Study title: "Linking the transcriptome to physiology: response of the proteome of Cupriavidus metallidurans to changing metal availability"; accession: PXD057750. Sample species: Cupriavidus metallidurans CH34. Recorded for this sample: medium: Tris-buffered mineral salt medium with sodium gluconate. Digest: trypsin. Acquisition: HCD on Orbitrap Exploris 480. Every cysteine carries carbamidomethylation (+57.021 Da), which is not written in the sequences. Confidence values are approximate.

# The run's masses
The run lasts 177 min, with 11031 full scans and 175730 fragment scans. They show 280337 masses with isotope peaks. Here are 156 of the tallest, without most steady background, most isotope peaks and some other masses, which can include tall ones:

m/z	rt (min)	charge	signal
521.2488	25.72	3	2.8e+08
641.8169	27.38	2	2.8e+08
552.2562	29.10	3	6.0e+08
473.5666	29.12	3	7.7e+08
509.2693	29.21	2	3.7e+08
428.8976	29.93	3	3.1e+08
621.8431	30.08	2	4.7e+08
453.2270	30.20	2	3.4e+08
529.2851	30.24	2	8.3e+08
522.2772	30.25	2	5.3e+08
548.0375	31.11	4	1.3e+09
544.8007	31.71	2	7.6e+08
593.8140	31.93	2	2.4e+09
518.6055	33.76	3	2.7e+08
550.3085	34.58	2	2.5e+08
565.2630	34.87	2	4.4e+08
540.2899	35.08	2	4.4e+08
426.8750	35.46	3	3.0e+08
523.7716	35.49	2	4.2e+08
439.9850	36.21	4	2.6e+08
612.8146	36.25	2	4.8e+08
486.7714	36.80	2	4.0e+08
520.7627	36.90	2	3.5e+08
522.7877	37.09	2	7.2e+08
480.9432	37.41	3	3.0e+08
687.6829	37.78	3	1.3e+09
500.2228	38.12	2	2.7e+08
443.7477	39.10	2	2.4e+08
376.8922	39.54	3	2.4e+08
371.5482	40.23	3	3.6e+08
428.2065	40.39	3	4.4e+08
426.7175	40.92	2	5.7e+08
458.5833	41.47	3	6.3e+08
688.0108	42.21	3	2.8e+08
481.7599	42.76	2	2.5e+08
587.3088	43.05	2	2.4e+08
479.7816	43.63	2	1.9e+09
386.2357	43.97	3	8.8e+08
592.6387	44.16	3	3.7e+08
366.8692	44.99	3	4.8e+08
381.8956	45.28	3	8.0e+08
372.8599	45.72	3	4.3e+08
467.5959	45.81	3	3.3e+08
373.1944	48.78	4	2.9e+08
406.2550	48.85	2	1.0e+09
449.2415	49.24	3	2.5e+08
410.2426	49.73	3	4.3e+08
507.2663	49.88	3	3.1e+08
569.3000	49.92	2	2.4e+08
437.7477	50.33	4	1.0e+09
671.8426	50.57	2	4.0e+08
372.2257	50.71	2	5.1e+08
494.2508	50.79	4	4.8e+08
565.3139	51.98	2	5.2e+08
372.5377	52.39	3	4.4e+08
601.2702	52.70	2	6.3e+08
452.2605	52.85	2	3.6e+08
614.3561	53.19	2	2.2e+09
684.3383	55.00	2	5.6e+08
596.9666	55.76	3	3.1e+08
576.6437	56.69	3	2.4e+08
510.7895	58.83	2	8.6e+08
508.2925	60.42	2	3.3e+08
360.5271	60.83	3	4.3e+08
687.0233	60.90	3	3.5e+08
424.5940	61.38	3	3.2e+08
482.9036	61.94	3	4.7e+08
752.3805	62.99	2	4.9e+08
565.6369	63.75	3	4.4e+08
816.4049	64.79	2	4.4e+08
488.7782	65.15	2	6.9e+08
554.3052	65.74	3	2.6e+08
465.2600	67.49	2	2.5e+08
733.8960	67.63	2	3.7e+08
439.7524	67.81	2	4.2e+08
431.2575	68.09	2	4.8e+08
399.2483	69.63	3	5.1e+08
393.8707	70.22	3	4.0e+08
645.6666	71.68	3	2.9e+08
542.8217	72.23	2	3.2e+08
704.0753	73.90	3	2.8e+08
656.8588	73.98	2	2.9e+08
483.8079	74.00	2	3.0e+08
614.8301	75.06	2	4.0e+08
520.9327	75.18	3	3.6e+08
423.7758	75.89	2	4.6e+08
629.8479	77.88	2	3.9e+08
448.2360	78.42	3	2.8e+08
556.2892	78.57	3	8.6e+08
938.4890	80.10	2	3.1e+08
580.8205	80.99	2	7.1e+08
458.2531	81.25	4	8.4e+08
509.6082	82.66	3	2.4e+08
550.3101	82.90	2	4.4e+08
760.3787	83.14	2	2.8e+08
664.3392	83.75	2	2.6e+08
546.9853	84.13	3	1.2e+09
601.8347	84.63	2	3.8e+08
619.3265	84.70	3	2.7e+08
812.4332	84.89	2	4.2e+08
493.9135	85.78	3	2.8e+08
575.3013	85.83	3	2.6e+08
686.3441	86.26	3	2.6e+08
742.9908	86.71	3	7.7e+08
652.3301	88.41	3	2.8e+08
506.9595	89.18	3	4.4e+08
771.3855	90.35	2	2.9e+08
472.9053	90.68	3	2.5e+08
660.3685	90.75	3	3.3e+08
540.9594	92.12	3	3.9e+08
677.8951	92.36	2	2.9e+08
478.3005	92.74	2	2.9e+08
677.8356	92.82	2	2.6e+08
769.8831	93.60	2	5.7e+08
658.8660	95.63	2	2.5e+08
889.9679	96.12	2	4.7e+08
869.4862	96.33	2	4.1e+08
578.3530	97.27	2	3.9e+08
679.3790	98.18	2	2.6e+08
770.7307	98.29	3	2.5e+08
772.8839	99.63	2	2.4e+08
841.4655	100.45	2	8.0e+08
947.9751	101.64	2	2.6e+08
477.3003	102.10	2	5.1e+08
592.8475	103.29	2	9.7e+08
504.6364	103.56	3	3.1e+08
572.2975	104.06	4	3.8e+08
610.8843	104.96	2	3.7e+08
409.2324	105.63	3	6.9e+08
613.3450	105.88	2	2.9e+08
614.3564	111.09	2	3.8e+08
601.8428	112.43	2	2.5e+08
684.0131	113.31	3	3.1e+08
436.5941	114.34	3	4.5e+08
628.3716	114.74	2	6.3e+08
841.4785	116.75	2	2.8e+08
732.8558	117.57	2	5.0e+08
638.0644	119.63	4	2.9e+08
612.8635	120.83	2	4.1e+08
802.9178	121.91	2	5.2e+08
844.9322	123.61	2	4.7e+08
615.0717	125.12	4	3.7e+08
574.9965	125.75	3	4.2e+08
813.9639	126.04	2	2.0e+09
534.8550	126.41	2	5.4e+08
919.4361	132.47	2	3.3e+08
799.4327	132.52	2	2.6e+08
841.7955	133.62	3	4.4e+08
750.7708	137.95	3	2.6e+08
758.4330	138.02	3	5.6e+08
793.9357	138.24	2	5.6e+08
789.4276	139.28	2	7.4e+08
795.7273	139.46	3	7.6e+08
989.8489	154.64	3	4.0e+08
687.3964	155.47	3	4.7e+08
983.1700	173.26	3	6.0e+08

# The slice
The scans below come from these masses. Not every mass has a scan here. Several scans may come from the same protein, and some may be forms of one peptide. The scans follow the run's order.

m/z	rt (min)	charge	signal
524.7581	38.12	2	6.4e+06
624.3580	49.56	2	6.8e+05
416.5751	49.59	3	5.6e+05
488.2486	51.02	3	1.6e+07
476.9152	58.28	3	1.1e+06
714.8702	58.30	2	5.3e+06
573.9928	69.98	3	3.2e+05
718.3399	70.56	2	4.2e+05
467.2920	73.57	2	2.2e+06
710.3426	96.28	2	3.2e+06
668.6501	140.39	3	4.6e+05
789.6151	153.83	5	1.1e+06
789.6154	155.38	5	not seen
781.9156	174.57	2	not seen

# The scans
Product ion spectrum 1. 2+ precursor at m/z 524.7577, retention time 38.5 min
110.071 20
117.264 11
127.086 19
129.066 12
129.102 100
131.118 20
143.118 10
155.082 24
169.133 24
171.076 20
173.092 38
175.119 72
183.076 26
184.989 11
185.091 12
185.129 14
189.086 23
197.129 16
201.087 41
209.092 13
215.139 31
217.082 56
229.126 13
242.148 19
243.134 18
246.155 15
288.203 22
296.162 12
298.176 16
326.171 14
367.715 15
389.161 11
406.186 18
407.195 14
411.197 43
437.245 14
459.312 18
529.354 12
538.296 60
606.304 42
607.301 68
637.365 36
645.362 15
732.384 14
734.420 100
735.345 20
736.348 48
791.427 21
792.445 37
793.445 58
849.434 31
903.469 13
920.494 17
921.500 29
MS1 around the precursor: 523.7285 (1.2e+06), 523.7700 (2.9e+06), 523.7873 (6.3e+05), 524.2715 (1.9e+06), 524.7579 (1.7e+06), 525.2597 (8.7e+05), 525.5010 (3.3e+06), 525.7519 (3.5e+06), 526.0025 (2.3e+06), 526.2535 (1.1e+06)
Fragment assignments: 175.119 = y1 +R, 246.155 = y2 +A, 406.186 = y3 +C, 606.304 = y5 +SI, 735.345 = y6 +E, 201.087 = b2 +EA, 389.161 = y3-NH3, 183.076 = b2-H2O, 296.162 = b3-H2O, 173.092 = a2
Sequences that fit:
#1 EALESICAR | very likely, 95%
Source protein: Uncharacterized protein (Rmet_1983, Q1LLW4)

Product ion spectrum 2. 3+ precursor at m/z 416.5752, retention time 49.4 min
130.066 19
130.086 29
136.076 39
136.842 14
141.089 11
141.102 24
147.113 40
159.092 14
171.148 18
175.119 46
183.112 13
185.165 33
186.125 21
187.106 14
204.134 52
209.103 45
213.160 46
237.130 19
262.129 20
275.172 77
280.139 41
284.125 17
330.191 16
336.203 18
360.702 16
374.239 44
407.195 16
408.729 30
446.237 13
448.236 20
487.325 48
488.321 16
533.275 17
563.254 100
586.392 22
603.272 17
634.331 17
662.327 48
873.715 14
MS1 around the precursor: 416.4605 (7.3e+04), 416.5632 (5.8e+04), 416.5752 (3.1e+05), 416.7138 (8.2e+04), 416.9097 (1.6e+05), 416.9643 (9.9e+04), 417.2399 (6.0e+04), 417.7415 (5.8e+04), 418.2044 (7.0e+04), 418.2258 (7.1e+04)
Fragment assignments: 147.113 = y1 +K, 204.134 = y2 +G, 275.172 = y3 +A, 374.239 = y4 +V, 487.325 = y5 +L, 586.392 = y6 +V, 209.103 = b2 +HA, 280.139 = b3 +A, 448.236 = b5 +PA, 563.254 = b6 +D, 662.327 = b7 +V, 130.086 = y1-NH3, 186.125 = y2-H2O, 187.106 = y2-NH3, 262.129 = b3-H2O, 634.331 = a7, 185.165 = internal VL-CO, 213.160 = internal VL, 284.125 = internal PAD
Sequences that fit:
#1 HAAPADVVLVAGK | near certain, 99%
Source protein: UDP-N-acetylmuramoyl-L-alanyl-D-glutamate--2,6-diaminopimelate ligase (murE, Q1LIM1)

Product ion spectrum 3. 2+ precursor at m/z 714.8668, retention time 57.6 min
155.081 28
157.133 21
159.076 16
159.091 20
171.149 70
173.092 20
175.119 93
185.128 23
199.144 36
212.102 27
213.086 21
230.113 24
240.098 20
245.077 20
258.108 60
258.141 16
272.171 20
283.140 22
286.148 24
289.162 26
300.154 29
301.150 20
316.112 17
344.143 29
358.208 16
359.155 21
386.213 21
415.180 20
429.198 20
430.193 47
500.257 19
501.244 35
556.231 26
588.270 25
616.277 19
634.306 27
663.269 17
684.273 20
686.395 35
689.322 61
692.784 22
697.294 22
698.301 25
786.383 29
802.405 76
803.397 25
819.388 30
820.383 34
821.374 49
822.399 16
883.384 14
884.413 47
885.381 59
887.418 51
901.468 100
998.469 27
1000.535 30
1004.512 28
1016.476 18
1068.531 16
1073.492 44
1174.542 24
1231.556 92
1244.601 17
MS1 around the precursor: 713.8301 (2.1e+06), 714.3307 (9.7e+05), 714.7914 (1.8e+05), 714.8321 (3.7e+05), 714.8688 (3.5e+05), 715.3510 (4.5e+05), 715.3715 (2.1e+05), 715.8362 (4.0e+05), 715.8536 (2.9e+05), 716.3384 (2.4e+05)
Fragment assignments: 175.119 = y1 +R, 272.171 = y2 +P, 386.213 = y3 +N, 501.244 = y4 +D, 588.270 = y5 +S, 689.322 = y6 +T, 802.405 = y7 +L, 901.468 = y8 +V, 1000.535 = y9 +V, 1244.601 = y11 +DE, 185.128 = b2 +LA, 300.154 = b3 +D, 429.198 = b4 +E, 157.133 = a2, 316.112 = internal ADE, 344.143 = internal DEV, 415.180 = internal ADEV
Sequences that fit:
#1 LADEVVLTSDNPR | near certain, 99%
Source protein: UDP-N-acetylmuramoyl-L-alanyl-D-glutamate--2,6-diaminopimelate ligase (murE, Q1LIM1)
Looks chimeric with: VVGTGETGLDYYR [z=2] - 199.144 = b2, 887.418 = y7, 1073.492 = y9, 1174.542 = y10, 1231.556 = y11

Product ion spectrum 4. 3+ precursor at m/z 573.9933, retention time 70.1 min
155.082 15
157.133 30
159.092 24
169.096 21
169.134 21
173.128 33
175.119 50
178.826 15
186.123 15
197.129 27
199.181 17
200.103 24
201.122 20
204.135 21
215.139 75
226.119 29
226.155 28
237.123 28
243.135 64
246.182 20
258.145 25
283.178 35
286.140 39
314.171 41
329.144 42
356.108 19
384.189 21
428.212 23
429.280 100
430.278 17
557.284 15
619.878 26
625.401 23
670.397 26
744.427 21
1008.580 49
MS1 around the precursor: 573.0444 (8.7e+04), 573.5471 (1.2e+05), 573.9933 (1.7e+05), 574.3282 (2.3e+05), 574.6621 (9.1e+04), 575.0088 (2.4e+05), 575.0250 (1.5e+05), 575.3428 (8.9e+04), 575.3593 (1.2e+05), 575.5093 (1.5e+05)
Fragment assignments: -
Sequences that fit: unknown

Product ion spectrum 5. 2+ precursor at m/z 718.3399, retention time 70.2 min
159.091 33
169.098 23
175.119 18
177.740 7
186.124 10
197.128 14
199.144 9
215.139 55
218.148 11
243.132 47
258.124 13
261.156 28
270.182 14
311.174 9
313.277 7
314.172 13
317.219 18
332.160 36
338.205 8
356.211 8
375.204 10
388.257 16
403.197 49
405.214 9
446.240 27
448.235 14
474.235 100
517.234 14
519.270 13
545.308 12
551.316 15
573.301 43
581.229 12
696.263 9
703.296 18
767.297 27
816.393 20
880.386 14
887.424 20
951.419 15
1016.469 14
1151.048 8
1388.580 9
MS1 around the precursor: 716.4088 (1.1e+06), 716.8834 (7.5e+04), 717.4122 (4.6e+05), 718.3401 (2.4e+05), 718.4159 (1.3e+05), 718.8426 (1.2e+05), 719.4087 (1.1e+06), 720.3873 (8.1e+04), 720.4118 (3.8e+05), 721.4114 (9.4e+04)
Fragment assignments: 175.119 = y1 +R, 581.229 = y5, 696.263 = y6 +D, 767.297 = y7 +A, 880.386 = y8 +I, 951.419 = y9 +A, 243.132 = b2 +EI, 356.211 = b3 +L, 517.234 = y5-CH4SO, 703.296 = y7-CH4SO, 887.424 = y9-CH4SO, 1016.469 = y10-CH4SO, 338.205 = b3-H2O, 215.139 = a2, 314.172 = internal LEA
Sequences that fit:
#1 EILEAIADGM(ox)SDR | near certain, 99%
Source protein: UDP-N-acetylmuramoyl-L-alanyl-D-glutamate--2,6-diaminopimelate ligase (murE, Q1LIM1)

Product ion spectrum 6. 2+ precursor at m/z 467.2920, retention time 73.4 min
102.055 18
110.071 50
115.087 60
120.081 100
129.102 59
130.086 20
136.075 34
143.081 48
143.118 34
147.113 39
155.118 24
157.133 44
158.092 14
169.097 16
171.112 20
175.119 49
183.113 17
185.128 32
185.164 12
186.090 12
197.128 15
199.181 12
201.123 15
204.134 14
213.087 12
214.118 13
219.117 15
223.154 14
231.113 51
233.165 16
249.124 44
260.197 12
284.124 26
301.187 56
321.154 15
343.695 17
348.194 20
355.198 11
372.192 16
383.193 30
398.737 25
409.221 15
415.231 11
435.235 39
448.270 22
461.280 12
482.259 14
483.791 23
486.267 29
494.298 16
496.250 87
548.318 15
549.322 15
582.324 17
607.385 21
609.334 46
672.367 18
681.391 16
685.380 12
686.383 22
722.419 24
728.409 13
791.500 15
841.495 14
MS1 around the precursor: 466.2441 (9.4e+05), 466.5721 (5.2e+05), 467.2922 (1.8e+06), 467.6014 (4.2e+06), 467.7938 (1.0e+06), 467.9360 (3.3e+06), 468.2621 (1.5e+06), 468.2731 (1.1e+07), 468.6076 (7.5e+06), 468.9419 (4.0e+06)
Fragment assignments: 147.113 = y1 +K, 260.197 = y2 +I, 494.298 = y4 +YA, 607.385 = y5 +L, 791.500 = y7 +AI, 143.081 = b2 +AA, 214.118 = b3 +A, 129.102 = y1-H2O, 130.086 = y1-NH3, 115.087 = a2, 136.075 = immonium Y
Sequences that fit:
#1 AAAILYAIK | near certain, 99%
Source protein: UDP-N-acetylmuramoyl-L-alanyl-D-glutamate--2,6-diaminopimelate ligase (murE, Q1LIM1)

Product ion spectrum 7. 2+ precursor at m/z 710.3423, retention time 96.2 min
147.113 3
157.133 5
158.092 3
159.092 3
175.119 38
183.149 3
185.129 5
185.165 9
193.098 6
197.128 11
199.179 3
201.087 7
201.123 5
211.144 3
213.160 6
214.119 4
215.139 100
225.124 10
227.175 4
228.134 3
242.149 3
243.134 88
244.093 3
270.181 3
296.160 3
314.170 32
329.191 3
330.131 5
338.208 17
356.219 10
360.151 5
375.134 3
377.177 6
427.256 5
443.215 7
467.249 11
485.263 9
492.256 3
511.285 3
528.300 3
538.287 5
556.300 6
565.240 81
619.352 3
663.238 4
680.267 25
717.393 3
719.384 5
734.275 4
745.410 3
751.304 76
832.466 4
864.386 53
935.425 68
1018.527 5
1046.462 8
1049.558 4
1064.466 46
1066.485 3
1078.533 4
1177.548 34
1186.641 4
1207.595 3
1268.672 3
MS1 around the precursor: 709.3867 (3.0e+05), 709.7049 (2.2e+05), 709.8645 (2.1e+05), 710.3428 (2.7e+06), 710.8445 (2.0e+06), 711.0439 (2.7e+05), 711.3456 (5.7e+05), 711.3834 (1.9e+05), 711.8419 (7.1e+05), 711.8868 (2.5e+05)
Against scan 5, this peptide measures about 16.00 Da lighter. The peaks in common include that scan's b2, b3 and y1. Shifted by that mass: scan 5's y5 to 565.240, y6 to 680.267, y7 to 751.304, y8 to 864.386, y9 to 935.425.
Fragment assignments: 175.119 = y1 +R, 377.177 = y3 +SD, 565.240 = y5 +GM, 680.267 = y6 +D, 751.304 = y7 +A, 864.386 = y8 +I, 935.425 = y9 +A, 1064.466 = y10 +E, 1177.548 = y11 +L, 243.134 = b2 +EI, 356.219 = b3 +L, 485.263 = b4 +E, 556.300 = b5 +A, 158.092 = y1-NH3, 360.151 = y3-NH3, 663.238 = y6-NH3, 734.275 = y7-NH3, 1046.462 = y10-H2O, 225.124 = b2-H2O, 338.208 = b3-H2O, 467.249 = b4-H2O, 538.287 = b5-H2O, 215.139 = a2, 528.300 = a5, 157.133 = internal AI-CO, 185.129 = internal AI, 199.179 = internal IL-CO, 201.087 = internal EA, 227.175 = internal IL, 244.093 = internal ADG, 296.160 = internal LEA-H2O, 314.170 = internal LEA, 375.134 = internal ADGM, 427.256 = internal ILEA
Sequences that fit:
#1 EILEAIADGMSDR | near certain, 99%
Source protein: UDP-N-acetylmuramoyl-L-alanyl-D-glutamate--2,6-diaminopimelate ligase (murE, Q1LIM1)

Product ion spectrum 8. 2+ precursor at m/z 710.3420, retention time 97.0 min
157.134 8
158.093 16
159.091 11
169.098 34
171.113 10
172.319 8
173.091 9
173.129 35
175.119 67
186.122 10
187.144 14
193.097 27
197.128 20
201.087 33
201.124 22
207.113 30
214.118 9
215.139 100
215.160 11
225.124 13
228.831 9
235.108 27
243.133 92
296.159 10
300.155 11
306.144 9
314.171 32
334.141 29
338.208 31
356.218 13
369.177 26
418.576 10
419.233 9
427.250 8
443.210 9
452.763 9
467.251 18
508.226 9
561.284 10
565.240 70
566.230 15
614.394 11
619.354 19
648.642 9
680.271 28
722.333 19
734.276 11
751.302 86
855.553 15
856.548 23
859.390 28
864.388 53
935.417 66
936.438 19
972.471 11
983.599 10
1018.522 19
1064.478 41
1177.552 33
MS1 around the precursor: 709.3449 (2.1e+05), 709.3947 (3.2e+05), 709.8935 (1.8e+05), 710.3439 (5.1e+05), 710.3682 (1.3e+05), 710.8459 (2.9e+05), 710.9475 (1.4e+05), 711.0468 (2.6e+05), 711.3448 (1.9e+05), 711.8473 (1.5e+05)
The same precursor as scan 7. Recurring here: that scan's y1, y5, y6, y7, y8, y9, y10 and y11.
Fragment assignments: 175.119 = y1 +R, 508.226 = y4 +MSD, 565.240 = y5 +G, 680.271 = y6 +D, 751.302 = y7 +A, 864.388 = y8 +I, 935.417 = y9 +A, 1064.478 = y10 +E, 1177.552 = y11 +L, 243.133 = b2 +EI, 356.218 = b3 +L, 158.093 = y1-NH3, 734.276 = y7-NH3, 225.124 = b2-H2O, 338.208 = b3-H2O, 467.251 = b4-H2O, 215.139 = a2, 173.091 = internal EA-CO, 201.087 = internal EA, 296.159 = internal LEA-H2O, 300.155 = internal IAD, 314.171 = internal LEA
Sequences that fit:
#1 EILEAIADGMSDR | near certain, 99%
Source protein: UDP-N-acetylmuramoyl-L-alanyl-D-glutamate--2,6-diaminopimelate ligase (murE, Q1LIM1)

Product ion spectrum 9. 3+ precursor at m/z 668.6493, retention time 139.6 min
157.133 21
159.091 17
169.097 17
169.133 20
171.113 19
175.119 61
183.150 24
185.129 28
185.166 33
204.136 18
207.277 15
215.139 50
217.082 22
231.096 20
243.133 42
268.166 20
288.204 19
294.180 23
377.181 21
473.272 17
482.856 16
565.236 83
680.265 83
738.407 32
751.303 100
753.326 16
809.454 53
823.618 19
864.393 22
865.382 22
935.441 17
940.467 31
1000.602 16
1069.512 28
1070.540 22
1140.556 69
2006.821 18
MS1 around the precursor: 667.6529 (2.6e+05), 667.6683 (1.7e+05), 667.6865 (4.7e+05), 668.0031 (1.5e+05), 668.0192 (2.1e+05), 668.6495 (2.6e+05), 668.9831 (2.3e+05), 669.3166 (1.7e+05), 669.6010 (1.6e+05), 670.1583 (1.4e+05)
Against scan 7, the neutral mass is about 584.26 Da heavier. Recurring here: that scan's y1, y3, y5, y6, y7, y8 and y9. Shifted by that mass: scan 7's b3 to 940.467 (b8 here), b4 to 1069.512 (b9 here), b5 to 1140.556 (b10 here).
Fragment assignments: 175.119 = y1 +R, 377.181 = y3 +SD, 565.236 = y5 +GM, 680.265 = y6 +D, 751.303 = y7 +A, 864.393 = y8 +I, 935.441 = y9 +A, 217.082 = b2 +SE, 940.467 = b8, 1069.512 = b9 +E, 1140.556 = b10 +A, 157.133 = internal AI-CO, 185.129 = internal AI, 215.139 = internal EI-CO, 243.133 = internal EI
Sequences that fit:
#1 SEDPREILEAIADGMSDR | near certain, 99%
Source protein: UDP-N-acetylmuramoyl-L-alanyl-D-glutamate--2,6-diaminopimelate ligase (murE, Q1LIM1)

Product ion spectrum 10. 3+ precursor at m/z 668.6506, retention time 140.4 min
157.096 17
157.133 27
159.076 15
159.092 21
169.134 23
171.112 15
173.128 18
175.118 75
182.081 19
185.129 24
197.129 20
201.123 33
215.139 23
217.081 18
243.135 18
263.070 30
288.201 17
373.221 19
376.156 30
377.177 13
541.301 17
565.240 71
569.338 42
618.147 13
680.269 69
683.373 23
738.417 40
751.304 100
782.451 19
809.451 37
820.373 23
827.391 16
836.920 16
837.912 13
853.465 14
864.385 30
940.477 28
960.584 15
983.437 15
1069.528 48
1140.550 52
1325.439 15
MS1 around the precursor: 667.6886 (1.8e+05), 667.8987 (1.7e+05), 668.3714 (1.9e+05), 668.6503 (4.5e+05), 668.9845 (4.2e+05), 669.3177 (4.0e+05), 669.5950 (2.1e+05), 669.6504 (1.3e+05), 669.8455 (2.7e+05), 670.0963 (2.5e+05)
Same precursor as scan 9. Shared peaks include scan 9's b9, b10, y1, y3, y5, y6, y7 and y8.
Fragment assignments: 175.118 = y1 +R, 377.177 = y3 +SD, 565.240 = y5 +GM, 680.269 = y6 +D, 751.304 = y7 +A, 376.156 = y7^2, 864.385 = y8 +I, 836.920 = y15^2, 217.081 = b2 +SE, 827.391 = b7, 940.477 = b8 +L, 1069.528 = b9 +E, 1140.550 = b10 +A, 157.133 = internal AI-CO, 185.129 = internal AI, 215.139 = internal EI-CO, 243.135 = internal EI, 738.417 = internal PREILE
Sequences that fit:
#1 SEDPREILEAIADGMSDR | near certain, 99%
Source protein: UDP-N-acetylmuramoyl-L-alanyl-D-glutamate--2,6-diaminopimelate ligase (murE, Q1LIM1)

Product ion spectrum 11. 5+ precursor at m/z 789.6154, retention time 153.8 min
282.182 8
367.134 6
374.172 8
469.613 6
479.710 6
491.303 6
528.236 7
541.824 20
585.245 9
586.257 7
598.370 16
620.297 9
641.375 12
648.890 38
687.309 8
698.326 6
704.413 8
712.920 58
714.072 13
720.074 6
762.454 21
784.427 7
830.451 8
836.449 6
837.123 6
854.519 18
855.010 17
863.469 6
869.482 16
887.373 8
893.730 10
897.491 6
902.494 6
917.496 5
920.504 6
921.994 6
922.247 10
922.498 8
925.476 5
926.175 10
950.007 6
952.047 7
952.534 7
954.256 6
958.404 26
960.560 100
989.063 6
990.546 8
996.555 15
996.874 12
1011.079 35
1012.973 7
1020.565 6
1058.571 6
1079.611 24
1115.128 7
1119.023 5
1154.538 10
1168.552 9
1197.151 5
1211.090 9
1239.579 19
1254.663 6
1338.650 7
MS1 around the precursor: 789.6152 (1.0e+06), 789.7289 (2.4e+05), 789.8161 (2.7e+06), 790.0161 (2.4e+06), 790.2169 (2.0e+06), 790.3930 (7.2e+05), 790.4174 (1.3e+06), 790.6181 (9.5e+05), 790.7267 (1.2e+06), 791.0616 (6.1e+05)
Fragment assignments: 641.375 = y6, 491.303 = y9^2 +ALR, 541.824 = y10^2 +T, 598.370 = y11^2 +L, 648.890 = y12^2 +T, 712.920 = y13^2 +Q, 762.454 = y14^2 +V, 854.519 = y16^2 +AL, 960.560 = y18^2 +PD, 1011.079 = y19^2 +T, 1079.611 = y20^2 +H, 720.074 = y20^3, 1115.128 = y21^2 +A, 836.449 = y23^3 +DY, 869.482 = y24^3 +V, 902.494 = y25^3 +V, 926.175 = y26^3 +A, 374.172 = b3 +MEL, 887.373 = b8, 958.404 = b9 +A, 479.710 = b9^2, 528.236 = b10^2 +P, 1168.552 = b11 +L, 1239.579 = b12 +A, 620.297 = b12^2, 1338.650 = b13 +V, 1012.973 = b19^2, 1119.023 = b21^2 +PD, 1154.538 = b22^2 +A, 1211.090 = b23^2 +L, 704.413 = y13-NH3^2, 952.047 = y18-NH3^2, 282.182 = internal APL, 367.134 = internal GGHD
Sequences that fit:
#1 MELFGGHDAPLAVVDYAHTPDALVQTLTALRPVAQAR | near certain, 99%
Source protein: UDP-N-acetylmuramoyl-L-alanyl-D-glutamate--2,6-diaminopimelate ligase (murE, Q1LIM1)

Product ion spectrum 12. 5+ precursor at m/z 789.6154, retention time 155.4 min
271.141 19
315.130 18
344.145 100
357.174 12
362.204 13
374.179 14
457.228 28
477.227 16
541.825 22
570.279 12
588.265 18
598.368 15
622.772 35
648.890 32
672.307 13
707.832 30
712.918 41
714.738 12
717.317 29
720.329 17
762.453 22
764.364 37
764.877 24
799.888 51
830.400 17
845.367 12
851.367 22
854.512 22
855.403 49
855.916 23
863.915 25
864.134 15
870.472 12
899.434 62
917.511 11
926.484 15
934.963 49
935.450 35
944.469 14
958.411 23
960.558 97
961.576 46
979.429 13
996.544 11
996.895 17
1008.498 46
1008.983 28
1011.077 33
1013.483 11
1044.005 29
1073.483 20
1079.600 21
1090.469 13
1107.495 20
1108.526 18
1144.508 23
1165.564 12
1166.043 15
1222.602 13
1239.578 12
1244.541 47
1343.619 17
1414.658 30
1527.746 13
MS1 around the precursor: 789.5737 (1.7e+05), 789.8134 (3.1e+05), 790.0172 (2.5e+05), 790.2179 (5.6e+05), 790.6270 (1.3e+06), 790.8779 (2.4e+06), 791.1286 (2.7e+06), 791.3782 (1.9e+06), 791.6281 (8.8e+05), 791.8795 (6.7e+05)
Same precursor as scan 11, but 2 min later. Recurring here: that scan's y11^2, y12^2, y13^2, y14^2, y16^2, y18^2, y19^2 and y20^2.
Fragment assignments: 541.825 = y10^2, 598.368 = y11^2 +L, 648.890 = y12^2 +T, 712.918 = y13^2 +Q, 762.453 = y14^2 +V, 854.512 = y16^2 +AL, 960.558 = y18^2 +PD, 1011.077 = y19^2 +T, 1079.600 = y20^2 +H, 374.179 = b3 +MEL, 958.411 = b9, 1239.578 = b12 +PLA, 271.141 = internal AQA
Sequences that fit:
#1 MELFGGHDAPLAVVDYAHTPDALVQTLTALRPVAQAR | very likely, 90%
Source protein: UDP-N-acetylmuramoyl-L-alanyl-D-glutamate--2,6-diaminopimelate ligase (murE, Q1LIM1)

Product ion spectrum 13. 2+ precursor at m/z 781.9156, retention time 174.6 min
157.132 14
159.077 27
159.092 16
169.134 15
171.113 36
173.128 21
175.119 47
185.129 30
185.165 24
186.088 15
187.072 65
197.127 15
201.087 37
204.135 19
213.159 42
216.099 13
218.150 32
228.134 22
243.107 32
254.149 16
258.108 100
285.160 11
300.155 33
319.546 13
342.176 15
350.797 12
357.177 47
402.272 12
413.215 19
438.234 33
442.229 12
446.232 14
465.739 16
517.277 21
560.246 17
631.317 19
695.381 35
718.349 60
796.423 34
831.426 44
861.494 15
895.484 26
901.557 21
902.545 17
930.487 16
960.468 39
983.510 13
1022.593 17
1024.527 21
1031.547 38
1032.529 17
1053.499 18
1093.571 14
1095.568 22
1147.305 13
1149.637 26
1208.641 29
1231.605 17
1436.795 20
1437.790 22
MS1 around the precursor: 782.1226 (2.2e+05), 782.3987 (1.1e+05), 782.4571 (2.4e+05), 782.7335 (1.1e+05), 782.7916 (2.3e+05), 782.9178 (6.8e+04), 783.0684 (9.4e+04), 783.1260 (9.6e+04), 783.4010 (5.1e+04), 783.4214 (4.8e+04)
Fragment assignments: -
Sequences that fit: none found
Part of the spectrum fits: MNKGELVSAIAAEAELSNAAAER [z=3] - 175.119 = y1, 446.232 = y4, 517.277 = y5, 560.246 = b5, 631.317 = y6, 718.349 = y7, 831.426 = y8, 960.468 = y9

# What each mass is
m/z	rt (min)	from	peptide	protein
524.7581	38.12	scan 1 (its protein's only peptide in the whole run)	EALESICAR	Uncharacterized protein (Q1LLW4) (rests on one peptide)
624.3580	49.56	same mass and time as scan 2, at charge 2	HAAPADVVLVAGK	murE
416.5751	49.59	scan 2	HAAPADVVLVAGK	murE
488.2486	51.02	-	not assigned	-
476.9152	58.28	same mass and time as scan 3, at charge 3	LADEVVLTSDNPR	murE
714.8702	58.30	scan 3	LADEVVLTSDNPR	murE
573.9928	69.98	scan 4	not assigned	-
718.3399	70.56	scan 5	EILEAIADGM(ox)SDR	murE
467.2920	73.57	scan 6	AAAILYAIK	murE
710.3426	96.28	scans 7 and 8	EILEAIADGMSDR	murE
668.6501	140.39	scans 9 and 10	SEDPREILEAIADGMSDR	murE
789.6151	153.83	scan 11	MELFGGHDAPLAVVDYAHTPDALVQTLTALRPVAQAR	murE
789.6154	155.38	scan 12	MELFGGHDAPLAVVDYAHTPDALVQTLTALRPVAQAR	murE
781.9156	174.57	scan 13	not assigned	-

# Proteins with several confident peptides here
- Scans 2, 3, 5, 6, 7, 8, 9, 10, 11 and 12: 6 peptides of UDP-N-acetylmuramoyl-L-alanyl-D-glutamate--2,6-diaminopimelate ligase (murE, Q1LIM1). These scans cover residues 357-393, 422-452 and 462-483 of its 515 residues.